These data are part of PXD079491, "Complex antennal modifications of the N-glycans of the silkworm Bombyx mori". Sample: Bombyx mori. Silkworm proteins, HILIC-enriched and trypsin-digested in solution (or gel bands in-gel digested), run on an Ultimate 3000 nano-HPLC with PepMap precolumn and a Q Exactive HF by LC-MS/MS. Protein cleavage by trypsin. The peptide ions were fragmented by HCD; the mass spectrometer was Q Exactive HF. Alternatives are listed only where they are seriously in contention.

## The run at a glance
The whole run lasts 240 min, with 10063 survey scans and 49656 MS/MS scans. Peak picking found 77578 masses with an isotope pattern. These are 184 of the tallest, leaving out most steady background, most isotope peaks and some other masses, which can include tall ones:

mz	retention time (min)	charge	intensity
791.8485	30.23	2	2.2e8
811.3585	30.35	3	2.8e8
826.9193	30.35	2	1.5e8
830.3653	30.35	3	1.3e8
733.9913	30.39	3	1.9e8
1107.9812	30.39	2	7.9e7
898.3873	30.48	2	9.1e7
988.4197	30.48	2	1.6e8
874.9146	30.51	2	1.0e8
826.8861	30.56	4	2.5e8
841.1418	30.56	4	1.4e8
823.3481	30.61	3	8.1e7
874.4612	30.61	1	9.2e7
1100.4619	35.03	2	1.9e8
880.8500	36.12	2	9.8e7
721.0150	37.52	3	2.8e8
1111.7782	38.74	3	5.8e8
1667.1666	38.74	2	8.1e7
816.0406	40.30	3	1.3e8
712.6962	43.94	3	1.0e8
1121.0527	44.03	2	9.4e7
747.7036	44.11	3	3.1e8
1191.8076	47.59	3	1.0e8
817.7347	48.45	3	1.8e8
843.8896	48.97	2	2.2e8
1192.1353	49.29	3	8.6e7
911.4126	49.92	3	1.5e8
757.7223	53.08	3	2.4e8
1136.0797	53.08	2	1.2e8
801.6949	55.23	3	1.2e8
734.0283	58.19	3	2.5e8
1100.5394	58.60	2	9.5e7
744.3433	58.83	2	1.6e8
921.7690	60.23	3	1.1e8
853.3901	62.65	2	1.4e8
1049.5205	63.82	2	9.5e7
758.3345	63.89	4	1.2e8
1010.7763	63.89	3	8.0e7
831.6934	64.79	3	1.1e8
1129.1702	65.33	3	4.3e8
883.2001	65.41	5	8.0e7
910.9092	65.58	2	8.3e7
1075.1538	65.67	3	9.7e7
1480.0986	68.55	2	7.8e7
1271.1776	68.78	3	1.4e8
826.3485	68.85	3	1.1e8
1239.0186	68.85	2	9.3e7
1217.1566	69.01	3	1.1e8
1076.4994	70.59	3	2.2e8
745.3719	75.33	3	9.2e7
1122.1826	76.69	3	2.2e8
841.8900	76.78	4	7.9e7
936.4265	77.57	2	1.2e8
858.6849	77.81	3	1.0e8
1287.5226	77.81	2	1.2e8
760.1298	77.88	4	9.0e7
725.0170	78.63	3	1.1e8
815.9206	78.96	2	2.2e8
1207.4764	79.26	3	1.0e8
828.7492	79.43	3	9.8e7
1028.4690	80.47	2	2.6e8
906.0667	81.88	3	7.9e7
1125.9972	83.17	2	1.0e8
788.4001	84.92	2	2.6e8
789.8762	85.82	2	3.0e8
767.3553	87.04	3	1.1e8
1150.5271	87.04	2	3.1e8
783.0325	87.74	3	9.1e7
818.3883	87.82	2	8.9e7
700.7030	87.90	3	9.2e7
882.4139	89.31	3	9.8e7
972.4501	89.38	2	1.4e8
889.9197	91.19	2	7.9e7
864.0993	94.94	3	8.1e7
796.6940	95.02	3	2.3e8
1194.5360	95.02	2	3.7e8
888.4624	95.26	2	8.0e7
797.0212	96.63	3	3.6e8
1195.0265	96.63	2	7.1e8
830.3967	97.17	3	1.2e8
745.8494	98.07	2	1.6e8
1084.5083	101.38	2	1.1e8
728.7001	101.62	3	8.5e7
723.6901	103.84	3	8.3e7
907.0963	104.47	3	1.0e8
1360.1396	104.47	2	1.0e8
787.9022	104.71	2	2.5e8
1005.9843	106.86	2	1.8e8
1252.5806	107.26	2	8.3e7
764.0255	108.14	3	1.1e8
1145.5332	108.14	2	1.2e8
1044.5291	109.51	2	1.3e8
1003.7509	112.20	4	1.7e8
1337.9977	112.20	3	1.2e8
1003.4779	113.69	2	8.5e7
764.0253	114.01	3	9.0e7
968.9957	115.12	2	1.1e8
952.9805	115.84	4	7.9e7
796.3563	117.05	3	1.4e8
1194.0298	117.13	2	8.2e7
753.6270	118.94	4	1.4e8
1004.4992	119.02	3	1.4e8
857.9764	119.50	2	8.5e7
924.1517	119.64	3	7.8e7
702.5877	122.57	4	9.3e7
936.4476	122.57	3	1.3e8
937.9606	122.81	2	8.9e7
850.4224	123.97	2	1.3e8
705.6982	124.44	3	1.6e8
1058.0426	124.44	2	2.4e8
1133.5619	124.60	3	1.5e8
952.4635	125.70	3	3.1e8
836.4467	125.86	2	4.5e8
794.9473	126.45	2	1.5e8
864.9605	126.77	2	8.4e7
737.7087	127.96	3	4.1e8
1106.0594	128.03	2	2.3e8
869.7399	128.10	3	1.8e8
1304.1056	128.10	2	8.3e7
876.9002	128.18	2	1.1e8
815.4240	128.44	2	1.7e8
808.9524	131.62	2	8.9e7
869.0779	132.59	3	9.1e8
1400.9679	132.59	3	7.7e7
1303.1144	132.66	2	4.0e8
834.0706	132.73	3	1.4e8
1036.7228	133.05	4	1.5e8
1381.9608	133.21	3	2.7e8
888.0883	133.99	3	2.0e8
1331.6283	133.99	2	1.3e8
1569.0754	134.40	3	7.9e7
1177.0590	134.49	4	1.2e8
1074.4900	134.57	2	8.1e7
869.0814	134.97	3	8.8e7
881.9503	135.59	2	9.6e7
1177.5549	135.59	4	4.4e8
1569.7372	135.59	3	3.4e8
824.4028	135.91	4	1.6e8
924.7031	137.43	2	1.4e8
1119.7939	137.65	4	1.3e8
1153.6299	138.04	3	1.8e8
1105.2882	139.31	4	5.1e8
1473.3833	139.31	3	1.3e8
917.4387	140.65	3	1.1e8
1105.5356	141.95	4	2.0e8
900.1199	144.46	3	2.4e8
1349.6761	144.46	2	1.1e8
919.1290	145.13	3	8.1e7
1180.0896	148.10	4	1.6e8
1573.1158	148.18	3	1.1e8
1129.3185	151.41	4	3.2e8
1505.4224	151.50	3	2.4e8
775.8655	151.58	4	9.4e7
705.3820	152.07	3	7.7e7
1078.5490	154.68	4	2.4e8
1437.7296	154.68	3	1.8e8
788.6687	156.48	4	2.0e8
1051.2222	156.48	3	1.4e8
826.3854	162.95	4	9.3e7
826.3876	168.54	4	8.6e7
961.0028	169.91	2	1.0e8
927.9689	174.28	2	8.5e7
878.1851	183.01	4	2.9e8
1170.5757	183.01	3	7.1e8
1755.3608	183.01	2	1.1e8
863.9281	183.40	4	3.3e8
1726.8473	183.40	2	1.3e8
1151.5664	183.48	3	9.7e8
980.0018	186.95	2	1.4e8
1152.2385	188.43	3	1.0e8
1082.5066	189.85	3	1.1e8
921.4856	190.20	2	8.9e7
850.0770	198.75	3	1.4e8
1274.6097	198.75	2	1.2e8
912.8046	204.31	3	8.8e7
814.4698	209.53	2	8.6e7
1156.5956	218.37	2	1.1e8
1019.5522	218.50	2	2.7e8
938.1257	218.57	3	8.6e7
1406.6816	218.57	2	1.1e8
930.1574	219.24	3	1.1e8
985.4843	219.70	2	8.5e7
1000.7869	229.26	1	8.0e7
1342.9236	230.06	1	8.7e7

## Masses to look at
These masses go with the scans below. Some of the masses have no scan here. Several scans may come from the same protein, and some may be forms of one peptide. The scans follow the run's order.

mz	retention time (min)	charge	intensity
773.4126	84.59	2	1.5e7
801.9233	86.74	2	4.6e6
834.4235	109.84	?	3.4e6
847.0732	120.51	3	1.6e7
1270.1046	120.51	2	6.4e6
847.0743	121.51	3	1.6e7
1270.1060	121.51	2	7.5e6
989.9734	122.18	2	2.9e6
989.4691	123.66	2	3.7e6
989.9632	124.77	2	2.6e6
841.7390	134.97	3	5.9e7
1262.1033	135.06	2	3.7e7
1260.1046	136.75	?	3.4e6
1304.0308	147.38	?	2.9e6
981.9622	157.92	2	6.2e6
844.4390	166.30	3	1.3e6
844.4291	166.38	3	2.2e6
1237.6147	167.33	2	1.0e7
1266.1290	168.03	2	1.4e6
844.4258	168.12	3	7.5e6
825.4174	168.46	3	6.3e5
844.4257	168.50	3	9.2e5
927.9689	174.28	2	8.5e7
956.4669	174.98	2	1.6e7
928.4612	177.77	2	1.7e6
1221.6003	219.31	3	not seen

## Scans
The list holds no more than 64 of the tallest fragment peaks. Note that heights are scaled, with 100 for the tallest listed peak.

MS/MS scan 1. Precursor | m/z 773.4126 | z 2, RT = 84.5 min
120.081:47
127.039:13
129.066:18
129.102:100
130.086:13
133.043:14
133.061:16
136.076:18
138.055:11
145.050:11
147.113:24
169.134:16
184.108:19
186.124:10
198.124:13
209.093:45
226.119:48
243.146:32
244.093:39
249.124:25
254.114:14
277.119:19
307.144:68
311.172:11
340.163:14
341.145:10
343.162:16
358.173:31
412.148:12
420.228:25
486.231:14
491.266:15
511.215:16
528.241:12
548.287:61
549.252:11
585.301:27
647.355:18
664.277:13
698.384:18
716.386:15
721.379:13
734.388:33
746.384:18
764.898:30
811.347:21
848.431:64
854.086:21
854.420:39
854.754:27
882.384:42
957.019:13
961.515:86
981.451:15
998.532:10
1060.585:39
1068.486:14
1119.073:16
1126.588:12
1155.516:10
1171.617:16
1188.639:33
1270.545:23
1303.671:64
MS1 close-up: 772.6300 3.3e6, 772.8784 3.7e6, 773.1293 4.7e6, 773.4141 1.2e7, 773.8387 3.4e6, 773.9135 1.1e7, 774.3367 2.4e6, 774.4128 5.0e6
Suggested sequence: NKDQVINSVGALC[Carbamidomethyl]K (confidence 99%)
Protein: Myosin heavy chain, muscle (A0A8R2QYX1)
Matched peaks:
  147.113 y1
  307.144 y2
  420.228 y3
  491.266 y4
  548.287 y5
  647.355 y6
  734.388 y7
  848.431 y8
  961.515 y9
  1060.585 y10
  1188.639 y11
  1303.671 y12
  716.386 y13++
  243.146 b2
  358.173 b3
  486.231 b4
  585.301 b5
  698.384 b6
  998.532 b9
  1126.588 b11
  129.102 y1-H2O
  130.086 y1-NH3
  1171.617 y11-NH3
  226.119 b2-NH3
  340.163 b3-H2O
  341.145 b3-NH3
  764.898 p-NH3++
  129.066 internal GA
  244.093 internal DQ
  343.162 internal DQV
  133.043 Imm-C(cam)
Likely co-fragmented peptide: FEDSSVAFDGDTEK/2 at m/z 773.84, with b2 277.119, y5 549.252, y6 664.277, y7 811.347, y8 882.384, y9 981.451, y10 1068.486, y11 1155.516, y12 1270.545

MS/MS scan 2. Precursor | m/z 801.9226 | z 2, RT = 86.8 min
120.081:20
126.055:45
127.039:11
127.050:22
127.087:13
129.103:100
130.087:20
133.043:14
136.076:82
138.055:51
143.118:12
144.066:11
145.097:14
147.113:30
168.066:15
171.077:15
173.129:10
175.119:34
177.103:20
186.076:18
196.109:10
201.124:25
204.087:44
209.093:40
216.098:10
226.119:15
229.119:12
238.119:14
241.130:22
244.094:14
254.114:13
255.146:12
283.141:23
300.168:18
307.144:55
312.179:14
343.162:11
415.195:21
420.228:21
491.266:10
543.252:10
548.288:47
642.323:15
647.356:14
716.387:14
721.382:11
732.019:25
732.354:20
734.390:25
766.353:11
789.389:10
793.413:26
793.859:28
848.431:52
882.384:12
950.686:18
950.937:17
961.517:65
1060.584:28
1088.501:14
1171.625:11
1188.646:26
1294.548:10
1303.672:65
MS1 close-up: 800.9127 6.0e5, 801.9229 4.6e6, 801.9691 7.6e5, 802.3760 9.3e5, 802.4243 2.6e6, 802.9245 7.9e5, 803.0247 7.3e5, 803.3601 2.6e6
Against scan 1, the neutral mass is about 57.02 Da heavier. Recurring here: scan 1's y6, y7, y8, y9, y10, y11, y12 and y13++. Shifted by that mass: scan 1's b2 to 300.168, b3 to 415.195, b4 to 543.252, b5 to 642.323.
Suggested sequence: [Carbamidomethyl]-NKDQVINSVGALC[Carbamidomethyl]K (confidence 75%); else anything else (confidence 25%)
Protein: Myosin heavy chain, muscle (A0A8R2QYX1), if the peptide is right
Matched peaks:
  147.113 y1
  307.144 y2
  420.228 y3
  491.266 y4
  548.288 y5
  647.356 y6
  734.390 y7
  848.431 y8
  961.517 y9
  1060.584 y10
  1188.646 y11
  1303.672 y12
  716.387 y13++
  300.168 b2
  415.195 b3
  543.252 b4
  642.323 b5
  129.103 y1-H2O
  130.087 y1-NH3
  1171.625 y11-NH3
  283.141 b2-NH3
  793.413 p-NH3++
  343.162 internal DQV
  133.043 Imm-C(cam)

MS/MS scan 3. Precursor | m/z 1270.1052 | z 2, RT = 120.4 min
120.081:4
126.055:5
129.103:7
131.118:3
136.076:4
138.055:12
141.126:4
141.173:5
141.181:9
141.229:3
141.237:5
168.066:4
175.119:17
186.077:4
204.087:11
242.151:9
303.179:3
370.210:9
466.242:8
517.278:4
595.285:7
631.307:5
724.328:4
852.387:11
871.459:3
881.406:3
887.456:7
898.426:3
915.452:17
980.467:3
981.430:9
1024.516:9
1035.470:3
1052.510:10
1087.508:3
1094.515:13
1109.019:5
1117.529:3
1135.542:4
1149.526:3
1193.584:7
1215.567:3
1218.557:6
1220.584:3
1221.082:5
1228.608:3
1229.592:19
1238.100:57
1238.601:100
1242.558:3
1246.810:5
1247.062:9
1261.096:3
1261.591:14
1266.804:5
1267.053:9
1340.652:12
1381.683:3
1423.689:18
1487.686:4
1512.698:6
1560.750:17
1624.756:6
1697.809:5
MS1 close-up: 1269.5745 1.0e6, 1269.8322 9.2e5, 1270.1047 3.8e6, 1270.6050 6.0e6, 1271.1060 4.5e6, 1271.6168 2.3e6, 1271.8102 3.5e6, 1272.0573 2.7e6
Suggested sequence: LQQFFNHHM[Oxidation]FVLEQEEYQR (confidence 99%)
Protein: Myosin heavy chain, muscle (A0A8R2QYX1)
Matched peaks:
  175.119 y1
  303.179 y2
  466.242 y3
  595.285 y4
  724.328 y5
  852.387 y6
  981.430 y7
  1094.515 y8
  1193.584 y9
  1340.652 y10
  1487.686 y11
  1624.756 y12
  881.406 y13++
  1149.526 y17++
  242.151 b2
  370.210 b3
  517.278 b4
  915.452 b7
  1052.510 b8
  1423.689 y11-CH4SO
  1560.750 y12-CH4SO
  1697.809 y13-CH4SO
  1117.529 y17-CH4SO++
  898.426 b7-NH3
  1135.542 b9-CH4SO
  1381.683 b11-CH4SO
  887.456 a7
  1024.516 a8
  1238.100 p-CH4SO++
  1261.096 p-H2O++
  1261.591 p-NH3++
  120.081 Imm-F
  136.076 Imm-Y
  1238.601 p-CH4SO++ iso1

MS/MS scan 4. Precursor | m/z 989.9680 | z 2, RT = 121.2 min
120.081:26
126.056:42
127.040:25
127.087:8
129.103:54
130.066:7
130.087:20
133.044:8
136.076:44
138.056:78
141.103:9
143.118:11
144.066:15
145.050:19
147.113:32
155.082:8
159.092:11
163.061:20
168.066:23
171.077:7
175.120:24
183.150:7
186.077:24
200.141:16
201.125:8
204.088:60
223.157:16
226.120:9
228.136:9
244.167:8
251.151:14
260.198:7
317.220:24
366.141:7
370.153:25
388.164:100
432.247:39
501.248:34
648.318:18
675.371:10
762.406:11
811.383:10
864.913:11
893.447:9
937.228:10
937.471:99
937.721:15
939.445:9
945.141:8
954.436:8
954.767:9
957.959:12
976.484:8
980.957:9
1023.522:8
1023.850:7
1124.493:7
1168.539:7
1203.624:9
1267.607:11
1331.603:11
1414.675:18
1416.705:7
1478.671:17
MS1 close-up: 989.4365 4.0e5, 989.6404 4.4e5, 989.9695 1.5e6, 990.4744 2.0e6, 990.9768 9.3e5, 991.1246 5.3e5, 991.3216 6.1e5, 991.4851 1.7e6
Suggested sequence: SYHIFYQM[Oxidation]MSGSVN[Deamidated]GLK (confidence 95%)
Protein: Myosin heavy chain, muscle (A0A8R2QYX1)
Matched peaks:
  147.113 y1
  260.198 y2
  317.220 y3
  432.247 y4
  675.371 y7
  762.406 y8
  893.447 y9
  1168.539 y11
  1331.603 y12
  1478.671 y13
  864.913 y15++
  388.164 b3
  501.248 b4
  648.318 b5
  811.383 b6
  939.445 b7
  129.103 y1-H2O
  130.087 y1-NH3
  976.484 y10-CH4SO
  1267.607 y12-CH4SO
  1414.675 y13-CH4SO
  370.153 b3-H2O
  957.959 p-CH4SO++
  980.957 p-H2O++
  120.081 Imm-F
  136.076 Imm-Y

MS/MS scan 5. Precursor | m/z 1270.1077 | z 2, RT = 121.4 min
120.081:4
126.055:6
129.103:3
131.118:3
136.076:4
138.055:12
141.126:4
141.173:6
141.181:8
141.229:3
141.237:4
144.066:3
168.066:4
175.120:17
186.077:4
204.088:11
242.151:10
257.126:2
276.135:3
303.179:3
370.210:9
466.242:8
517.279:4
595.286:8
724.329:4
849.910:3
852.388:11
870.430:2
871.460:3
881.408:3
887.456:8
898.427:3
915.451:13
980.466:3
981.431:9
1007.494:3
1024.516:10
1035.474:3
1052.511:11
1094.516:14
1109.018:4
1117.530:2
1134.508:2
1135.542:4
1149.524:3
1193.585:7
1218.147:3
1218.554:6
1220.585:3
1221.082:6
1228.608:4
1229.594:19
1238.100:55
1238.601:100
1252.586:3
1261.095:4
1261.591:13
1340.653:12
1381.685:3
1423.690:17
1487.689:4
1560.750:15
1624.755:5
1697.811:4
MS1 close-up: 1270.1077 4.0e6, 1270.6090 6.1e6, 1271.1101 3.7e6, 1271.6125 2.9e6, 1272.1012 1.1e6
The same precursor as scan 3. Shared peaks include scan 3's y7, y8, y9, y10, y11, y12, y13++ and y17++.
Suggested sequence: LQQFFNHHM[Oxidation]FVLEQEEYQR (confidence 99%)
Protein: Myosin heavy chain, muscle (A0A8R2QYX1)
Matched peaks:
  175.120 y1
  303.179 y2
  466.242 y3
  595.286 y4
  724.329 y5
  852.388 y6
  981.431 y7
  1094.516 y8
  1193.585 y9
  1340.653 y10
  1487.689 y11
  1624.755 y12
  881.408 y13++
  1149.524 y17++
  242.151 b2
  370.210 b3
  517.279 b4
  915.451 b7
  1052.511 b8
  1423.690 y11-CH4SO
  1560.750 y12-CH4SO
  1697.811 y13-CH4SO
  1117.530 y17-CH4SO++
  898.427 b7-NH3
  1035.474 b8-NH3
  1135.542 b9-CH4SO
  1381.685 b11-CH4SO
  887.456 a7
  1024.516 a8
  1238.100 p-CH4SO++
  1261.095 p-H2O++
  1261.591 p-NH3++
  120.081 Imm-F
  136.076 Imm-Y
  1238.601 p-CH4SO++ iso1

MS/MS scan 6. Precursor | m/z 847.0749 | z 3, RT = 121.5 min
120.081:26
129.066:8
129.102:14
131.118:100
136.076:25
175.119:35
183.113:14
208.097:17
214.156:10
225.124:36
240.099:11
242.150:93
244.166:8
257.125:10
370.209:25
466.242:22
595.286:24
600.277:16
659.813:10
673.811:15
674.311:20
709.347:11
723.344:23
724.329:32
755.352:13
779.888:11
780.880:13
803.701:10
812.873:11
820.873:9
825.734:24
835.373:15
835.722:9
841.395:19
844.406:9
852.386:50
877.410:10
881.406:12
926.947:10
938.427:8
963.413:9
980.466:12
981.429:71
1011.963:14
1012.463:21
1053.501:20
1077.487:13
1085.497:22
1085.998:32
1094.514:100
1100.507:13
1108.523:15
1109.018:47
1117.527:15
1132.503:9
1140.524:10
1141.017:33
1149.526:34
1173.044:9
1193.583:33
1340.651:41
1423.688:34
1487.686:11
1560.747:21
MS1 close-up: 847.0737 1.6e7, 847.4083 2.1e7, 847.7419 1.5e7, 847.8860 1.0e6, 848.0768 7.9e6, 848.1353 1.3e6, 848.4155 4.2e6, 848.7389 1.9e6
The same neutral mass as scan 5, in a different charge state and at about the same time. Recurring here: that scan's y6, y7, y8, y9, y10, y11, y13++ and y17++.
Suggested sequence: LQQFFNHHM[Oxidation]FVLEQEEYQR (confidence 99%)
Protein: Myosin heavy chain, muscle (A0A8R2QYX1)
Matched peaks:
  175.119 y1
  466.242 y3
  595.286 y4
  724.329 y5
  852.386 y6
  981.429 y7
  1094.514 y8
  1193.583 y9
  1340.651 y10
  1487.686 y11
  812.873 y12++
  881.406 y13++
  938.427 y14++
  1011.963 y15++
  1085.497 y16++
  1149.526 y17++
  242.150 b2
  370.209 b3
  600.277 b9++
  673.811 b10++
  723.344 b11++
  779.888 b12++
  844.406 b13++
  963.413 y7-H2O
  1077.487 y8-NH3
  1423.688 y11-CH4SO
  1560.747 y12-CH4SO
  780.880 y12-CH4SO++
  1053.501 y16-CH4SO++
  1117.527 y17-CH4SO++
  1140.524 y17-H2O++
  1141.017 y17-NH3++
  225.124 b2-NH3
  214.156 a2
  825.734 p-CH4SO+++
  841.395 p-NH3+++
  257.125 internal QQ
  120.081 Imm-F
  136.076 Imm-Y
  674.311 b10++ iso1
  1012.463 y15++ iso1
  1085.998 y16++ iso1

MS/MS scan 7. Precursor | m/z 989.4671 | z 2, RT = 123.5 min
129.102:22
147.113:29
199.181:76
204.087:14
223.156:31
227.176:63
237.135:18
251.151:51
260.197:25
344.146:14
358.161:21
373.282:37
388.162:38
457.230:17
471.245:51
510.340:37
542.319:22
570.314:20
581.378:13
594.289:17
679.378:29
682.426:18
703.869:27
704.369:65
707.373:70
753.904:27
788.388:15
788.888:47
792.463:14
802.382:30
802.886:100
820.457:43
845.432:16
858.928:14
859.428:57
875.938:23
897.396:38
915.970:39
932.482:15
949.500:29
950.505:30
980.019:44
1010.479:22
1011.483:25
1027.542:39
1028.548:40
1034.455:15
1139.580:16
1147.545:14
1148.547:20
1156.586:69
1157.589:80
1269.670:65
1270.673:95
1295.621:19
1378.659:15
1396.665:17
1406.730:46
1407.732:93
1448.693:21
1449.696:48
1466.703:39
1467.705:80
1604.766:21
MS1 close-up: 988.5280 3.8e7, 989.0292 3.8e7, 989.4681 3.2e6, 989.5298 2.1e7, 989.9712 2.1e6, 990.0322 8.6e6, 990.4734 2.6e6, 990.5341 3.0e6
Suggested sequence: SYHIFYQM[Oxidation]MSGSVNGLK (confidence 35%); else SYHIFYQMM[Oxidation]SGSVNGLK (confidence 15%); else anything else (confidence 50%)
The doubt is over which residue is modified.
Protein: Myosin heavy chain, muscle (A0A8R2QYX1), if the peptide is right
Matched peaks under the best match:
  147.113 y1
  260.197 y2
  388.162 b3
  129.102 y1-H2O

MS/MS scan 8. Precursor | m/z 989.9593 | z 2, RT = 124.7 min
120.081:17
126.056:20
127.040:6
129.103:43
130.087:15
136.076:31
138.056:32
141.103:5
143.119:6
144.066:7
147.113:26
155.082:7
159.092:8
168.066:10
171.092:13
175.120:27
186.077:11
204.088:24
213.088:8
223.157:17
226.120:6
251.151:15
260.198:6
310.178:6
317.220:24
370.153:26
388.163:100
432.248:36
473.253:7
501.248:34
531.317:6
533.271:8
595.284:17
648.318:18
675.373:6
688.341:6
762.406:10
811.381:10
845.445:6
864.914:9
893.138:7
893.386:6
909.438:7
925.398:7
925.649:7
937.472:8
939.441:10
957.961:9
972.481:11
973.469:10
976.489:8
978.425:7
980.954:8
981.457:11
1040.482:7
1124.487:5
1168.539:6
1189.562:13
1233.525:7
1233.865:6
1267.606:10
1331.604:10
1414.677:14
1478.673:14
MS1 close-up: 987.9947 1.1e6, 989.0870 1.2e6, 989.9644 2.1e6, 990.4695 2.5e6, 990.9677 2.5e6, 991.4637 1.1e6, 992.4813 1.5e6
Same precursor as scan 4, but 4 min later. A modification may sit on another residue here, which would move the fragments between the two sites. Shared peaks include that scan's y3, y4, y7, y8, y11, y12, y13 and y15++.
Suggested sequence: SYHIFYQMM[Oxidation]SGSVN[Deamidated]GLK (confidence 90%); else SYHIFYQM[Oxidation]MSGSVN[Deamidated]GLK (confidence 5%)
The doubt is over which residue is modified.
Protein: Myosin heavy chain, muscle (A0A8R2QYX1)
Matched peaks under the best match:
  147.113 y1
  260.198 y2
  317.220 y3
  432.248 y4
  531.317 y5
  675.373 y7
  762.406 y8
  909.438 y9
  1040.482 y10
  1168.539 y11
  1331.604 y12
  1478.673 y13
  864.914 y15++
  388.163 b3
  501.248 b4
  648.318 b5
  811.381 b6
  939.441 b7
  129.103 y1-H2O
  130.087 y1-NH3
  845.445 y9-CH4SO
  1267.606 y12-CH4SO
  1414.677 y13-CH4SO
  370.153 b3-H2O
  473.253 a4
  957.961 p-CH4SO++
  980.954 p-H2O++
  981.457 p-NH3++
  223.157 internal HI-CO
  251.151 internal HI
  120.081 Imm-F
  136.076 Imm-Y

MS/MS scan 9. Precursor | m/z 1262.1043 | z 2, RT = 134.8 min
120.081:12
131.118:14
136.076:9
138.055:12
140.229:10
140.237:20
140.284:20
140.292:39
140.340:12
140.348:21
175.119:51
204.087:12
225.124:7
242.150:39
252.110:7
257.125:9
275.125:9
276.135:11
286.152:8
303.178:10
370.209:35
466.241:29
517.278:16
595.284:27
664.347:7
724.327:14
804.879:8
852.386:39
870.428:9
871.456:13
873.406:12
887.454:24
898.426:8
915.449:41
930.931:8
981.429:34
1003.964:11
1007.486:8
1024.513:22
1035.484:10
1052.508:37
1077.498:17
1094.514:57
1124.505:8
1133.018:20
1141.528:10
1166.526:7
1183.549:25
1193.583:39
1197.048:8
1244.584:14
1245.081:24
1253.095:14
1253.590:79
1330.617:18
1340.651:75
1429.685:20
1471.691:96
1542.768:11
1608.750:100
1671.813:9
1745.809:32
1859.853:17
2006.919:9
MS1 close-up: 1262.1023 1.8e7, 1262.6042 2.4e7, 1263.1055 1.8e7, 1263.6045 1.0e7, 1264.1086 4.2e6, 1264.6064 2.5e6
Relative to scan 3, this peptide measures about 16.00 Da lighter. Recurring here: scan 3's y3, y4, y5, y6, y7, y8, y9 and y10. Moved by the same mass, divided by the ion's charge: scan 3's y11 to 1471.691, y12 to 1608.750, y13++ to 873.406, y17++ to 1141.528.
Suggested sequence: LQQFFNHHMFVLEQEEYQR (confidence 99%)
Protein: Myosin heavy chain, muscle (A0A8R2QYX1)
Matched peaks:
  175.119 y1
  303.178 y2
  466.241 y3
  595.284 y4
  724.327 y5
  852.386 y6
  981.429 y7
  1094.514 y8
  1193.583 y9
  1340.651 y10
  1471.691 y11
  1608.750 y12
  804.879 y12++
  1745.809 y13
  873.406 y13++
  1859.853 y14
  2006.919 y15
  1003.964 y15++
  1077.498 y16++
  1141.528 y17++
  242.150 b2
  370.209 b3
  517.278 b4
  664.347 b5
  915.449 b7
  1052.508 b8
  1183.549 b9
  1330.617 b10
  1429.685 b11
  1542.768 b12
  1671.813 b13
  286.152 y2-NH3
  1133.018 y17-NH3++
  1197.048 y18-NH3++
  225.124 b2-NH3
  898.426 b7-NH3
  1035.484 b8-NH3
  1166.526 b9-NH3
  887.454 a7
  1024.513 a8
  1253.095 p-H2O++
  1253.590 p-NH3++
  252.110 internal NH
  257.125 internal QQ
  275.125 internal HH
  276.135 internal QF
  120.081 Imm-F
  136.076 Imm-Y

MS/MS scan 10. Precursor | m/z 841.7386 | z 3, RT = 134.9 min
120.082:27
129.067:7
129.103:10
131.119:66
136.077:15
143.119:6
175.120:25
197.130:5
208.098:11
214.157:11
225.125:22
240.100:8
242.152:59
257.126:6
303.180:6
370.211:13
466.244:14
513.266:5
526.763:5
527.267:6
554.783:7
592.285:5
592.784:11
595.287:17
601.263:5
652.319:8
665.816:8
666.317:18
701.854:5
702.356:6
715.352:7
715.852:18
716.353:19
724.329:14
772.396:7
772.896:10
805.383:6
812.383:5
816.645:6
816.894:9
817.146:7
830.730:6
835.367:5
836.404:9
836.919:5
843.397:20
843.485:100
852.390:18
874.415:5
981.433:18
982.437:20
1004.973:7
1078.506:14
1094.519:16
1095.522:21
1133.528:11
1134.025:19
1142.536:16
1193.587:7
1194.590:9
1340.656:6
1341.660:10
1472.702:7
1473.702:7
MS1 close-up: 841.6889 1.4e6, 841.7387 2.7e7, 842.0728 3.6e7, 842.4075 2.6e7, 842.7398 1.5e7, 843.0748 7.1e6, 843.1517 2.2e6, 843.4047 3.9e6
The same neutral mass as scan 9, in a different charge state and at about the same time. The peaks in common include scan 9's y3, y4, y5, y6, y7, y8, y9 and y10.
Suggested sequence: LQQFFNHHMFVLEQEEYQR (confidence 99%)
Protein: Myosin heavy chain, muscle (A0A8R2QYX1)
Matched peaks:
  175.120 y1
  303.180 y2
  466.244 y3
  595.287 y4
  724.329 y5
  852.390 y6
  981.433 y7
  1094.519 y8
  1193.587 y9
  1340.656 y10
  242.152 b2
  370.211 b3
  526.763 b8++
  592.285 b9++
  665.816 b10++
  715.352 b11++
  835.367 y6-NH3
  225.125 b2-NH3
  214.157 a2
  120.082 Imm-F
  136.077 Imm-Y
  527.267 b8++ iso1
  982.437 y7 iso1
  1095.522 y8 iso1
  1194.590 y9 iso1

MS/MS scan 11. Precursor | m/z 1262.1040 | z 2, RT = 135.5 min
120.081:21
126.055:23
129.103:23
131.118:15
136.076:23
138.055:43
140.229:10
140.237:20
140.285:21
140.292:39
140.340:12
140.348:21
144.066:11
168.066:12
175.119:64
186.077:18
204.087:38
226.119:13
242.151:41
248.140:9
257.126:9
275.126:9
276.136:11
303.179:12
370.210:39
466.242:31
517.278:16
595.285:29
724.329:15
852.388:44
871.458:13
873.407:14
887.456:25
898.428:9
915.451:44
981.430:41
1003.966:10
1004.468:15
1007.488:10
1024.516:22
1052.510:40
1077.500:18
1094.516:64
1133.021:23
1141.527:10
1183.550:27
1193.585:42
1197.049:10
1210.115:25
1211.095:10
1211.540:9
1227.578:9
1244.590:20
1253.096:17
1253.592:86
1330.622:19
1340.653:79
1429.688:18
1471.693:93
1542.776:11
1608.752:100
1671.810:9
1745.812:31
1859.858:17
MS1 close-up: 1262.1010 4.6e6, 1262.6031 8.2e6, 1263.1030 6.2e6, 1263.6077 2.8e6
The same neutral mass as scan 10, in a different charge state. Shared peaks include that scan's y3, y4, y5, y6, y7, y8, y9 and y10.
Suggested sequence: LQQFFNHHMFVLEQEEYQR (confidence 99%)
Protein: Myosin heavy chain, muscle (A0A8R2QYX1)
Matched peaks:
  175.119 y1
  303.179 y2
  466.242 y3
  595.285 y4
  724.329 y5
  852.388 y6
  981.430 y7
  1094.516 y8
  1193.585 y9
  1340.653 y10
  1471.693 y11
  1608.752 y12
  1745.812 y13
  873.407 y13++
  1859.858 y14
  1003.966 y15++
  1077.500 y16++
  1141.527 y17++
  242.151 b2
  370.210 b3
  517.278 b4
  915.451 b7
  1052.510 b8
  1183.550 b9
  1330.622 b10
  1429.688 b11
  1542.776 b12
  1671.810 b13
  1133.021 y17-NH3++
  1197.049 y18-NH3++
  898.428 b7-NH3
  887.456 a7
  1024.516 a8
  1253.096 p-H2O++
  1253.592 p-NH3++
  248.140 internal QF-CO
  257.126 internal QQ
  275.126 internal HH
  276.136 internal QF
  120.081 Imm-F
  136.076 Imm-Y
  1004.468 y15++ iso1

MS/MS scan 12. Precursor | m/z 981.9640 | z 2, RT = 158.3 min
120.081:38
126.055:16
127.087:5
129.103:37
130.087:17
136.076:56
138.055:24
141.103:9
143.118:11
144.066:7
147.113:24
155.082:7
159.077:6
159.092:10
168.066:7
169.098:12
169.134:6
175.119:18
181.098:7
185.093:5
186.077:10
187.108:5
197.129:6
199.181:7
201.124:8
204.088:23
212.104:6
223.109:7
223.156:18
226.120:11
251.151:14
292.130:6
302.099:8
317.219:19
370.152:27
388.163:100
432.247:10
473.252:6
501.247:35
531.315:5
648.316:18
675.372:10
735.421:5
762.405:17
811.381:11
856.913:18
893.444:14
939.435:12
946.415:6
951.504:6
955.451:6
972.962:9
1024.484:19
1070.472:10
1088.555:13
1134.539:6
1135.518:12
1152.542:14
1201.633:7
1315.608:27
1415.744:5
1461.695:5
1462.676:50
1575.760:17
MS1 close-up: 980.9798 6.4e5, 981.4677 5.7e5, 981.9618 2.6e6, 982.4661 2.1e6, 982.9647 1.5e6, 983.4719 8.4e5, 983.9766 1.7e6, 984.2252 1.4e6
Relative to scan 8, this peptide measures about 15.99 Da lighter. Recurring here: that scan's b6, b7, y1, y3, y4, y5, y7 and y8. Shifted by that mass: scan 8's y9 to 893.444, y10 to 1024.484, y11 to 1152.542, y12 to 1315.608, y13 to 1462.676.
Suggested sequence: SYHIFYQMMSGSVN[Deamidated]GLK (confidence 99%)
Protein: Myosin heavy chain, muscle (A0A8R2QYX1)
Matched peaks:
  147.113 y1
  317.219 y3
  432.247 y4
  531.315 y5
  675.372 y7
  762.405 y8
  893.444 y9
  1024.484 y10
  1152.542 y11
  1315.608 y12
  1462.676 y13
  1575.760 y14
  856.913 y15++
  388.163 b3
  501.247 b4
  648.316 b5
  811.381 b6
  939.435 b7
  1070.472 b8
  129.103 y1-H2O
  130.087 y1-NH3
  1134.539 y11-H2O
  1135.518 y11-NH3
  370.152 b3-H2O
  223.109 a2
  473.252 a4
  972.962 p-H2O++
  169.098 internal SV-H2O
  187.108 internal SV
  223.156 internal HI-CO
  251.151 internal HI
  292.130 internal YQ
  120.081 Imm-F
  136.076 Imm-Y

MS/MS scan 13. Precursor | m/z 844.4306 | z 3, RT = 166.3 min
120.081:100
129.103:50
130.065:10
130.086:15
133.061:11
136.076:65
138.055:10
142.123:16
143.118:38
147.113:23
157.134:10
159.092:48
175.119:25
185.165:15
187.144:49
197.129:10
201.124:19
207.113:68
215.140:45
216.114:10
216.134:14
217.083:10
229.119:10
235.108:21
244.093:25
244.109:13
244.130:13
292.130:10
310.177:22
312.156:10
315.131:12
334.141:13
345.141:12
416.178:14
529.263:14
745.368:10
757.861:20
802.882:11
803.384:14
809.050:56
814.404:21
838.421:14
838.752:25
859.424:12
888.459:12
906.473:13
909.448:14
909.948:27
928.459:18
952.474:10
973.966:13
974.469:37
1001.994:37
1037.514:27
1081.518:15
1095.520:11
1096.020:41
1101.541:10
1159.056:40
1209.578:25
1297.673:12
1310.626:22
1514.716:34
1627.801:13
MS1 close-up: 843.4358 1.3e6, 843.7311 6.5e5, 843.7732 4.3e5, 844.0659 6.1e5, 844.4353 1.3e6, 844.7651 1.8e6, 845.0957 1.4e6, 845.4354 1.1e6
Suggested sequence: ITDQAFDILGFTQEEKD[Carbamidomethyl]NVYK (confidence 20%); else ITDQAFDILGFTQEEK[Carbamidomethyl]DNVYK (confidence 20%); else LTDQAFDILGFTQEEK[Carbamidomethyl]DNVYK (confidence 20%); else ITDQAFDILGFTQEE[Carbamidomethyl]KDNVYK (confidence 15%); else anything else (confidence 25%)
Protein: Myosin heavy chain, muscle (A0A8R2QYX1), if the peptide is right
Matched peaks under the best match:
  147.113 y1
  310.177 y2
  952.474 y7
  1081.518 y8
  1209.578 y9
  1310.626 y10
  1514.716 y12
  757.861 y12++
  1627.801 y13
  814.404 y13++
  928.459 y15++
  1001.994 y16++
  1037.514 y17++
  1101.541 y18++
  1159.056 y19++
  215.140 b2
  529.263 b5
  129.103 y1-H2O
  130.086 y1-NH3
  197.129 b2-H2O
  312.156 b3-H2O
  909.948 b16-H2O++
  187.144 a2
  838.421 p-H2O+++
  201.124 internal DI-CO
  217.083 internal TD
  229.119 internal DI
  244.093 internal DQ
  315.131 internal DQA
  334.141 internal AFD
  345.141 internal TDQ
  416.178 internal TDQA
  120.081 Imm-F
  136.076 Imm-Y
  838.752 p-H2O+++ iso1

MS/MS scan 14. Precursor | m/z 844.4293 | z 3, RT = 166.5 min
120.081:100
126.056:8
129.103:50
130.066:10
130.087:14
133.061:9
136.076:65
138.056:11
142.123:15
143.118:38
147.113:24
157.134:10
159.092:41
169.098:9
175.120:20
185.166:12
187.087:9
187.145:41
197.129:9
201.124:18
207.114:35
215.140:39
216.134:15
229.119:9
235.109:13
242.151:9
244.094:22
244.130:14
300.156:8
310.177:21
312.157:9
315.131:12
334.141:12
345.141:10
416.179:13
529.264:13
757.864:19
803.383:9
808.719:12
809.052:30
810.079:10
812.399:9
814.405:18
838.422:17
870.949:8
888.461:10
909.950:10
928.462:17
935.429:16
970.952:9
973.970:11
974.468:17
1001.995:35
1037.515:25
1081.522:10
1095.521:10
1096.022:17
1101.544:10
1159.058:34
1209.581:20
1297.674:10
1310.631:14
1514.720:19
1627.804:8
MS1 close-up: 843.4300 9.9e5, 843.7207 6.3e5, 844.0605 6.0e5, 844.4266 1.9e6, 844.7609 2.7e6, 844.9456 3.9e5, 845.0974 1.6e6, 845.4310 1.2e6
Suggested sequence: ITDQAFDILGFTQEEKD[Carbamidomethyl]NVYK (confidence 15%); else ITDQAFDILGFTQEEK[Carbamidomethyl]DNVYK (confidence 15%); else LTDQAFDILGFTQEEK[Carbamidomethyl]DNVYK (confidence 15%); else ITDQAFDILGFTQEE[Carbamidomethyl]KDNVYK (confidence 15%); else anything else (confidence 40%)
Protein: Myosin heavy chain, muscle (A0A8R2QYX1), if the peptide is right
Matched peaks under the best match:
  147.113 y1
  310.177 y2
  1081.522 y8
  1209.581 y9
  1310.631 y10
  1514.720 y12
  757.864 y12++
  1627.804 y13
  814.405 y13++
  870.949 y14++
  928.462 y15++
  1001.995 y16++
  1037.515 y17++
  1101.544 y18++
  1159.058 y19++
  215.140 b2
  529.264 b5
  129.103 y1-H2O
  130.087 y1-NH3
  197.129 b2-H2O
  312.157 b3-H2O
  909.950 b16-H2O++
  187.145 a2
  838.422 p-H2O+++
  201.124 internal DI-CO
  229.119 internal DI
  244.094 internal DQ
  315.131 internal DQA
  334.141 internal AFD
  345.141 internal TDQ
  416.179 internal TDQA
  120.081 Imm-F
  136.076 Imm-Y

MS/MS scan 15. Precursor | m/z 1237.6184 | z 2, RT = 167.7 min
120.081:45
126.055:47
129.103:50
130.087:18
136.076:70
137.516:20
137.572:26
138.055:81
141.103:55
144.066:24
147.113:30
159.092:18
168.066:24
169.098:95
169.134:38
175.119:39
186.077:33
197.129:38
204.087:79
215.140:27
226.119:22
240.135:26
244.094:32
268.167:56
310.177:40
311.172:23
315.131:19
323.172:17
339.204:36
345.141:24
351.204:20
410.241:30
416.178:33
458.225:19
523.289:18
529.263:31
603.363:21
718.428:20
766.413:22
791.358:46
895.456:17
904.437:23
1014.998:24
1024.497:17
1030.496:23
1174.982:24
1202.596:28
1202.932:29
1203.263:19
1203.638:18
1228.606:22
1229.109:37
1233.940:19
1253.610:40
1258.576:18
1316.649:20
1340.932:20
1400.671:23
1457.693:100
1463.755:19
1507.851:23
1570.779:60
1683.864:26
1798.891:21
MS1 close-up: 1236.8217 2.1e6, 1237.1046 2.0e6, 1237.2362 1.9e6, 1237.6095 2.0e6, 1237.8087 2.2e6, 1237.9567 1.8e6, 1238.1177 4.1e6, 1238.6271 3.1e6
Suggested sequence: ITDQAFDILGFTQEEKDNVYK (confidence 50%); else LTDQAFDILGFTQEEKDNVYK (confidence 50%)
The I/L forms fit the peaks equally well.
Protein: Myosin heavy chain, muscle (A0A8R2QYX1)
Matched peaks under the best match:
  147.113 y1
  310.177 y2
  523.289 y4
  766.413 y6
  895.456 y7
  1024.497 y8
  1253.610 y10
  1400.671 y11
  1457.693 y12
  1570.779 y13
  1683.864 y14
  1798.891 y15
  215.140 b2
  458.225 b4
  529.263 b5
  791.358 b7
  904.437 b8
  129.103 y1-H2O
  130.087 y1-NH3
  197.129 b2-H2O
  1228.606 p-H2O++
  1229.109 p-NH3++
  315.131 internal DQA
  345.141 internal TDQ
  416.178 internal TDQA
  120.081 Imm-F
  136.076 Imm-Y

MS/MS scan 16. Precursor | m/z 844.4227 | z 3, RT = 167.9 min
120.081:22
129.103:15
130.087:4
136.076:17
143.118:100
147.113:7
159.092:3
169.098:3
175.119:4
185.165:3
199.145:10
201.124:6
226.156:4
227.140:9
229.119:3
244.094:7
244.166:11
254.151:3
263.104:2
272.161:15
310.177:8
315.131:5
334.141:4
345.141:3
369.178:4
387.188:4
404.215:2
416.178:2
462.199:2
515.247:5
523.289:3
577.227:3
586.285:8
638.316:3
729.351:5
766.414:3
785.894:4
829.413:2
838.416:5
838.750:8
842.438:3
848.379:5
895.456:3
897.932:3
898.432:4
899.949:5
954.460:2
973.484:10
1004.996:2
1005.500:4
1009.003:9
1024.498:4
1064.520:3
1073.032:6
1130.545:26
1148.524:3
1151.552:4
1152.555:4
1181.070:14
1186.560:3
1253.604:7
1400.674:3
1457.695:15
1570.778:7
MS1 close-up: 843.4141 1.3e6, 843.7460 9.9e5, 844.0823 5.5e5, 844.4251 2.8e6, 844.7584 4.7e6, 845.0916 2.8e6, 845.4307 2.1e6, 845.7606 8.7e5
Suggested sequence: [Carbamidomethyl]-ITDQAFDILGFTQEEKDNVYK (confidence 40%); else [Carbamidomethyl]-LTDQAFDILGFTQEEKDNVYK (confidence 40%); else anything else (confidence 20%)
The I/L forms fit the peaks equally well.
Protein: Myosin heavy chain, muscle (A0A8R2QYX1)
Matched peaks under the best match:
  147.113 y1
  310.177 y2
  523.289 y4
  638.316 y5
  766.414 y6
  895.456 y7
  1024.498 y8
  1152.555 y9
  1253.604 y10
  1400.674 y11
  1457.695 y12
  729.351 y12++
  1570.778 y13
  785.894 y13++
  842.438 y14++
  899.949 y15++
  973.484 y16++
  1009.003 y17++
  1073.032 y18++
  1130.545 y19++
  1181.070 y20++
  272.161 b2
  387.188 b3
  515.247 b4
  586.285 b5
  848.379 b7
  129.103 y1-H2O
  130.087 y1-NH3
  1064.520 y18-NH3++
  254.151 b2-H2O
  369.178 b3-H2O
  143.118 a1
  244.166 a2
  838.416 p-H2O+++
  838.750 p-NH3+++
  201.124 internal DI-CO
  229.119 internal DI
  244.094 internal DQ
  263.104 internal FD
  315.131 internal DQA
  334.141 internal AFD
  345.141 internal TDQ
  416.178 internal TDQA
  462.199 internal DQAF
  120.081 Imm-F
  136.076 Imm-Y

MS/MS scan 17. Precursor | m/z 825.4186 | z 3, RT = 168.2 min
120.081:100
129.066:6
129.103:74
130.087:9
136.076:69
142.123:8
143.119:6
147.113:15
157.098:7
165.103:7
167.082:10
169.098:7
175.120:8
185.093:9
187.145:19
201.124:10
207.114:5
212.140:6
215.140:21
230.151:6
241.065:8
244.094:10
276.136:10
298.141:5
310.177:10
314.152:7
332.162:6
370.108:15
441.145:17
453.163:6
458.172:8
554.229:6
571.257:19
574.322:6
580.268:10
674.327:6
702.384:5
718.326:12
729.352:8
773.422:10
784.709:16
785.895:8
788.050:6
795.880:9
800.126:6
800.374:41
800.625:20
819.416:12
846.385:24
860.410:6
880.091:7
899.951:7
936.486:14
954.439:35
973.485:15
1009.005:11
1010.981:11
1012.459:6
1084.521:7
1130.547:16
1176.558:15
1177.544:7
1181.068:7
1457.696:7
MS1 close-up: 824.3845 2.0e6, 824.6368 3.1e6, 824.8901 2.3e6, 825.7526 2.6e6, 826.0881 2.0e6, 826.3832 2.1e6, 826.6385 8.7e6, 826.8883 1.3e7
Suggested sequence: ITDQAFDILGFTQEEKDNVYK (confidence 45%); else LTDQAFDILGFTQEEKDNVYK (confidence 45%)
The I/L forms fit the peaks equally well.
Protein: Myosin heavy chain, muscle (A0A8R2QYX1)
Matched peaks under the best match:
  147.113 y1
  310.177 y2
  1457.696 y12
  729.352 y12++
  785.895 y13++
  899.951 y15++
  973.485 y16++
  1009.005 y17++
  1130.547 y19++
  1181.068 y20++
  215.140 b2
  129.103 y1-H2O
  130.087 y1-NH3
  187.145 a2
  819.416 p-H2O+++
  120.081 Imm-F
  136.076 Imm-Y

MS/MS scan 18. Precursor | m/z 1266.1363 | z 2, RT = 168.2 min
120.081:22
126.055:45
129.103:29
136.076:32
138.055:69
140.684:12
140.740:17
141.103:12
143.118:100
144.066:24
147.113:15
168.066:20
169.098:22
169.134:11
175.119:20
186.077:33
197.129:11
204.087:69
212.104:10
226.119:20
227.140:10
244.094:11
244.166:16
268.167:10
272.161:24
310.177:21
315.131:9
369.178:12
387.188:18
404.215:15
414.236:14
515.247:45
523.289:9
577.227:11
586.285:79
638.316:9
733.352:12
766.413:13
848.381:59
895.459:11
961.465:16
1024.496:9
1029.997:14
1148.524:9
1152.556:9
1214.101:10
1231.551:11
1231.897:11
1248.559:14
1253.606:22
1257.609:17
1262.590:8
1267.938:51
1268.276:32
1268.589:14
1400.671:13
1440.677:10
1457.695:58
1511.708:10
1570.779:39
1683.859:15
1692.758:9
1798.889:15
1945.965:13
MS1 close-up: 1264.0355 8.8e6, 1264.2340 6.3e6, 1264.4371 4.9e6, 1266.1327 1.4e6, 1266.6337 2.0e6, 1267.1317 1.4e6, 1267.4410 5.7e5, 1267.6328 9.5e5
Suggested sequence: [Carbamidomethyl]-ITDQAFDILGFTQEEKDNVYK (confidence 35%); else [Carbamidomethyl]-LTDQAFDILGFTQEEKDNVYK (confidence 35%); else anything else (confidence 30%)
The I/L forms fit the peaks equally well.
Protein: Myosin heavy chain, muscle (A0A8R2QYX1), if the peptide is right
Matched peaks under the best match:
  147.113 y1
  310.177 y2
  523.289 y4
  638.316 y5
  766.413 y6
  895.459 y7
  1024.496 y8
  1152.556 y9
  1253.606 y10
  1400.671 y11
  1457.695 y12
  1570.779 y13
  1683.859 y14
  1798.889 y15
  1945.965 y16
  272.161 b2
  387.188 b3
  515.247 b4
  586.285 b5
  733.352 b6
  848.381 b7
  961.465 b8
  129.103 y1-H2O
  1440.677 y12-NH3
  369.178 b3-H2O
  143.118 a1
  244.166 a2
  1257.609 p-NH3++
  244.094 internal DQ
  315.131 internal DQA
  120.081 Imm-F
  136.076 Imm-Y

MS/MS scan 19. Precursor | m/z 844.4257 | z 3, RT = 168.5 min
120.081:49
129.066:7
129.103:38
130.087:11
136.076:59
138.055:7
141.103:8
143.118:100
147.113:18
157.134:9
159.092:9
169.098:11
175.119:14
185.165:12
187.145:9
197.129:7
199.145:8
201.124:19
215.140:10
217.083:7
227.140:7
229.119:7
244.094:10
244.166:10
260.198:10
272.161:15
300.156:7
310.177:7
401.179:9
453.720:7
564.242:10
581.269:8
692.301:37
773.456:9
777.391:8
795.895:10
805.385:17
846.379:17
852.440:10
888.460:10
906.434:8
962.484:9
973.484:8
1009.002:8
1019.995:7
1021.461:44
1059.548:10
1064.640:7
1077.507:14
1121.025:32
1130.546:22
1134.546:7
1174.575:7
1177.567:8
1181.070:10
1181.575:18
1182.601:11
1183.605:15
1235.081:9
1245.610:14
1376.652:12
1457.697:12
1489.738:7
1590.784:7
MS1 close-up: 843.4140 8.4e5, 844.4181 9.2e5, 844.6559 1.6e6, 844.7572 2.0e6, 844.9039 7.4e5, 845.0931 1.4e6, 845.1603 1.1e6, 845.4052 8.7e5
Suggested sequence: [Carbamidomethyl]-ITDQAFDILGFTQEEKDNVYK (confidence 20%); else [Carbamidomethyl]-LTDQAFDILGFTQEEKDNVYK (confidence 20%); else anything else (confidence 60%)
The I/L forms fit the peaks equally well.
Protein: Myosin heavy chain, muscle (A0A8R2QYX1), if the peptide is right
Matched peaks under the best match:
  147.113 y1
  310.177 y2
  1457.697 y12
  973.484 y16++
  1009.002 y17++
  1130.546 y19++
  1181.070 y20++
  272.161 b2
  129.103 y1-H2O
  130.087 y1-NH3
  1134.546 y9-H2O
  1489.738 b13-H2O
  143.118 a1
  244.166 a2
  120.081 Imm-F
  136.076 Imm-Y
  1181.575 y20++ iso1

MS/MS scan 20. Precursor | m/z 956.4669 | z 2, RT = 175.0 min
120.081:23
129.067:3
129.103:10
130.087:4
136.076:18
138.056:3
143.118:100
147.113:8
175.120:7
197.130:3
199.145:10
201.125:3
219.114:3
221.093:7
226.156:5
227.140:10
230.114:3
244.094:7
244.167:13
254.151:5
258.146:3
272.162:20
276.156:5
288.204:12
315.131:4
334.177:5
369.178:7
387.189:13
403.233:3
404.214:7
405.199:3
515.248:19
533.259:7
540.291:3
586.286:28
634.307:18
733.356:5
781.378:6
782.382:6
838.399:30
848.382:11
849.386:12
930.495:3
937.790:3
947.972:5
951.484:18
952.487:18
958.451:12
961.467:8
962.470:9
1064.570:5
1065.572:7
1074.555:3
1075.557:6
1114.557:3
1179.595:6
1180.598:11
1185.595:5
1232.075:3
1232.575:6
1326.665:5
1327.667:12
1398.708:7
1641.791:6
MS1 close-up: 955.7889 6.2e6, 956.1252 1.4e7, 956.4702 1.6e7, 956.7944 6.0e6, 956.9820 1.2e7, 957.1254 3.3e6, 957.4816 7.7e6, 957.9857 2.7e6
Suggested sequence: [Carbamidomethyl]-ITDQAFDILGFTQEEK (confidence 35%); else [Carbamidomethyl]-LTDQAFDILGFTQEEK (confidence 35%); else anything else (confidence 30%)
The I/L forms fit the peaks equally well.
Protein: Myosin heavy chain, muscle (A0A8R2QYX1), if the peptide is right
Matched peaks under the best match:
  147.113 y1
  276.156 y2
  405.199 y3
  533.259 y4
  634.307 y5
  781.378 y6
  838.399 y7
  951.484 y8
  1064.570 y9
  1179.595 y10
  1326.665 y11
  272.162 b2
  387.189 b3
  515.248 b4
  586.286 b5
  733.356 b6
  848.382 b7
  961.467 b8
  1074.555 b9
  129.103 y1-H2O
  130.087 y1-NH3
  258.146 y2-H2O
  254.151 b2-H2O
  369.178 b3-H2O
  1114.557 b10-NH3
  143.118 a1
  244.167 a2
  219.114 internal AF
  230.114 internal TQ
  244.094 internal DQ
  315.131 internal DQA
  120.081 Imm-F
  782.382 y6 iso1
  849.386 b7 iso1
  952.487 y8 iso1
  962.470 b8 iso1

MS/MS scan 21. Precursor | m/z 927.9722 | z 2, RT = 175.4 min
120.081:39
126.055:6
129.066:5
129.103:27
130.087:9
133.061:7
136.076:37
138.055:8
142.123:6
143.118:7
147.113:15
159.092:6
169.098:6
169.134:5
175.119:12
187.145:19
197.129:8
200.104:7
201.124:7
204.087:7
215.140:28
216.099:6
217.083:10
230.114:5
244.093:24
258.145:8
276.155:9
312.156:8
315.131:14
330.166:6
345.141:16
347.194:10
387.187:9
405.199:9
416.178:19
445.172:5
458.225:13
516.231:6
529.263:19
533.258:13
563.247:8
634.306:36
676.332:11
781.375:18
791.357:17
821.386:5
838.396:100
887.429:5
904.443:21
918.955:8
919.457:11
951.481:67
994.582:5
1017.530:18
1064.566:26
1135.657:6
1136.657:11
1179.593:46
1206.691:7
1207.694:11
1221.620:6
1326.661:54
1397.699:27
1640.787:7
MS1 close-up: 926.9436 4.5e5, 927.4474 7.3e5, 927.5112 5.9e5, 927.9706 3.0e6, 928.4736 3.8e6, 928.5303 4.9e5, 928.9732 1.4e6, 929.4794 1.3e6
Suggested sequence: ITDQAFDILGFTQEEK (confidence 50%); else LTDQAFDILGFTQEEK (confidence 50%)
The I/L forms fit the peaks equally well.
Protein: Myosin heavy chain, muscle (A0A8R2QYX1)
Matched peaks under the best match:
  147.113 y1
  276.155 y2
  405.199 y3
  533.258 y4
  634.306 y5
  781.375 y6
  838.396 y7
  951.481 y8
  1064.566 y9
  1179.593 y10
  1326.661 y11
  1397.699 y12
  1640.787 y14
  215.140 b2
  330.166 b3
  458.225 b4
  529.263 b5
  676.332 b6
  791.357 b7
  904.443 b8
  1017.530 b9
  1221.620 b11
  129.103 y1-H2O
  130.087 y1-NH3
  258.145 y2-H2O
  387.187 y3-H2O
  516.231 y4-NH3
  197.129 b2-H2O
  312.156 b3-H2O
  187.145 a2
  918.955 p-H2O++
  919.457 p-NH3++
  200.104 internal QA
  216.099 internal DQ-CO
  217.083 internal TD
  230.114 internal TQ
  244.093 internal DQ
  315.131 internal DQA
  345.141 internal TDQ
  416.178 internal TDQA
  120.081 Imm-F

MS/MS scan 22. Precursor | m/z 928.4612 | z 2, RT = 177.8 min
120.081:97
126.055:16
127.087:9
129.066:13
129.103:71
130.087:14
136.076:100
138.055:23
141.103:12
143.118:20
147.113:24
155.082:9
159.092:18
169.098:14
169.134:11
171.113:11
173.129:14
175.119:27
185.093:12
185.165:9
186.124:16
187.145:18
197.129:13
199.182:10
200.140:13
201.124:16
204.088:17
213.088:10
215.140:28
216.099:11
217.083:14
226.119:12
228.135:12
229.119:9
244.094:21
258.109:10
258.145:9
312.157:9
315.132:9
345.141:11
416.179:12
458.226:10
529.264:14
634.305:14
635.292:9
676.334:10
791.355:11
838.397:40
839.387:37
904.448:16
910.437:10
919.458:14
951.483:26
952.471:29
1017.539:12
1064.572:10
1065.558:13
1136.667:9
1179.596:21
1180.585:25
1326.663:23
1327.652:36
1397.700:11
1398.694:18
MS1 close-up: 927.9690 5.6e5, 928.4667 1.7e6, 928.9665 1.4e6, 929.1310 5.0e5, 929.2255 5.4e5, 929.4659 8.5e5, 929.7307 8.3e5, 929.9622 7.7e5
Suggested sequence: ITDQAFDILGFTQ[Deamidated]EEK (confidence 45%); else LTDQAFDILGFTQ[Deamidated]EEK (confidence 45%); else ITDQAFDILGFTQEEK with an M+1 precursor (confidence 5%)
Protein: Myosin heavy chain, muscle (A0A8R2QYX1)
Matched peaks under the best match:
  147.113 y1
  635.292 y5
  839.387 y7
  952.471 y8
  1065.558 y9
  1180.585 y10
  1327.652 y11
  1398.694 y12
  215.140 b2
  458.226 b4
  529.264 b5
  676.334 b6
  791.355 b7
  904.448 b8
  1017.539 b9
  129.103 y1-H2O
  130.087 y1-NH3
  258.145 y2-H2O
  197.129 b2-H2O
  312.157 b3-H2O
  187.145 a2
  919.458 p-H2O++
  315.132 internal DQA
  345.141 internal TDQ
  416.179 internal TDQA
  120.081 Imm-F

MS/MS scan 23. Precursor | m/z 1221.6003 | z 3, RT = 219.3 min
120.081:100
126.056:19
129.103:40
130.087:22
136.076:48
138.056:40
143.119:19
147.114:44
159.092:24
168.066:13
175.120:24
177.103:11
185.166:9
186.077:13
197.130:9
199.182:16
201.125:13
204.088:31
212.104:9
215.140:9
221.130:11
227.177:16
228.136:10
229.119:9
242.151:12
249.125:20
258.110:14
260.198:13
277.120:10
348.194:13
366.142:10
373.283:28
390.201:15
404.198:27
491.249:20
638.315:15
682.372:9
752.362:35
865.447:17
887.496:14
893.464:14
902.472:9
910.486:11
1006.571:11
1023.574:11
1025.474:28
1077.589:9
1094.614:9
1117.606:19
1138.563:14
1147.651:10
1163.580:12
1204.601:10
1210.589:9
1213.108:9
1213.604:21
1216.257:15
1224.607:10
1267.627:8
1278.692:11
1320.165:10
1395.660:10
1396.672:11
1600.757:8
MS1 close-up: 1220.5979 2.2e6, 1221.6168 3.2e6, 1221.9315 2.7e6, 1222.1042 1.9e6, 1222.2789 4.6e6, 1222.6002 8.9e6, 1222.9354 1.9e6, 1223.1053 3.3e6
Suggested sequence: QHFIGVLDIAGFEIFDFNGFEQLC[Carbamidomethyl]INFTNEK (confidence 90%)
Protein: Myosin heavy chain, muscle (A0A8R2QYX1)
Matched peaks:
  147.114 y1
  390.201 y3
  491.249 y4
  638.315 y5
  752.362 y6
  865.447 y7
  1025.474 y8
  1138.563 y9
  1395.660 y11
  682.372 b6
  910.486 b8
  1023.574 b9
  1094.614 b10
  129.103 y1-H2O
  130.087 y1-NH3
  893.464 b8-NH3
  1077.589 b10-NH3
  242.151 internal IAG
  120.081 Imm-F
  1396.672 y11 iso1

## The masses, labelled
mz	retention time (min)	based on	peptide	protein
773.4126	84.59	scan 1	NKDQVINSVGALC[Carbamidomethyl]K	Myosin heavy chain, muscle (A0A8R2QYX1)
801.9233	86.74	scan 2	[Carbamidomethyl]-NKDQVINSVGALC[Carbamidomethyl]K (uncertain)	Myosin heavy chain, muscle (A0A8R2QYX1), if the peptide is right
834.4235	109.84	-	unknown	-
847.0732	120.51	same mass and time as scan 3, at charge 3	LQQFFNHHM[Oxidation]FVLEQEEYQR	Myosin heavy chain, muscle (A0A8R2QYX1)
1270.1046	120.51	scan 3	LQQFFNHHM[Oxidation]FVLEQEEYQR	Myosin heavy chain, muscle (A0A8R2QYX1)
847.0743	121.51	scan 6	LQQFFNHHM[Oxidation]FVLEQEEYQR	Myosin heavy chain, muscle (A0A8R2QYX1)
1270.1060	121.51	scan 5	LQQFFNHHM[Oxidation]FVLEQEEYQR	Myosin heavy chain, muscle (A0A8R2QYX1)
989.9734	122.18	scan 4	SYHIFYQM[Oxidation]MSGSVN[Deamidated]GLK	Myosin heavy chain, muscle (A0A8R2QYX1)
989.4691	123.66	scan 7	SYHIFYQM[Oxidation]MSGSVNGLK (only a guess)	Myosin heavy chain, muscle (A0A8R2QYX1), if the peptide is right
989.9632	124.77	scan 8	SYHIFYQMM[Oxidation]SGSVN[Deamidated]GLK (site uncertain)	Myosin heavy chain, muscle (A0A8R2QYX1)
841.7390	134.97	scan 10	LQQFFNHHMFVLEQEEYQR	Myosin heavy chain, muscle (A0A8R2QYX1)
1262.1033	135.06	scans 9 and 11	LQQFFNHHMFVLEQEEYQR	Myosin heavy chain, muscle (A0A8R2QYX1)
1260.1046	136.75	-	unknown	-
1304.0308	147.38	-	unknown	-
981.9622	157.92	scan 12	SYHIFYQMMSGSVN[Deamidated]GLK	Myosin heavy chain, muscle (A0A8R2QYX1)
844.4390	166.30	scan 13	ITDQAFDILGFTQEEKD[Carbamidomethyl]NVYK (only a guess)	Myosin heavy chain, muscle (A0A8R2QYX1), if the peptide is right
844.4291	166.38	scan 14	ITDQAFDILGFTQEEKD[Carbamidomethyl]NVYK (only a guess)	Myosin heavy chain, muscle (A0A8R2QYX1), if the peptide is right
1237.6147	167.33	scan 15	ITDQAFDILGFTQEEKDNVYK (I or L uncertain)	Myosin heavy chain, muscle (A0A8R2QYX1)
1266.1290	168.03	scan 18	[Carbamidomethyl]-ITDQAFDILGFTQEEKDNVYK (only a guess)	Myosin heavy chain, muscle (A0A8R2QYX1), if the peptide is right
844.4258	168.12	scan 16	[Carbamidomethyl]-ITDQAFDILGFTQEEKDNVYK (I or L uncertain)	Myosin heavy chain, muscle (A0A8R2QYX1)
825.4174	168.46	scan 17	ITDQAFDILGFTQEEKDNVYK (I or L uncertain)	Myosin heavy chain, muscle (A0A8R2QYX1)
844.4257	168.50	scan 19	[Carbamidomethyl]-ITDQAFDILGFTQEEKDNVYK (only a guess)	Myosin heavy chain, muscle (A0A8R2QYX1), if the peptide is right
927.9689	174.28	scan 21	ITDQAFDILGFTQEEK (I or L uncertain)	Myosin heavy chain, muscle (A0A8R2QYX1)
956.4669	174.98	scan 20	[Carbamidomethyl]-ITDQAFDILGFTQEEK (only a guess)	Myosin heavy chain, muscle (A0A8R2QYX1), if the peptide is right
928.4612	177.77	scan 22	ITDQAFDILGFTQ[Deamidated]EEK (I or L uncertain)	Myosin heavy chain, muscle (A0A8R2QYX1)
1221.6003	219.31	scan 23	QHFIGVLDIAGFEIFDFNGFEQLC[Carbamidomethyl]INFTNEK	Myosin heavy chain, muscle (A0A8R2QYX1)

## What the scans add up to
- Scans 1, 3, 4, 5, 6, 8, 9, 10, 11, 12, 15, 16, 17, 21, 22 and 23: 6 peptides of Myosin heavy chain, muscle (A0A8R2QYX1). These scans cover residues 282-298, 331-351, 416-429 and 454-503 of its 1967 residues. Scans 2, 7, 13, 14, 18, 19 and 20 may belong here too.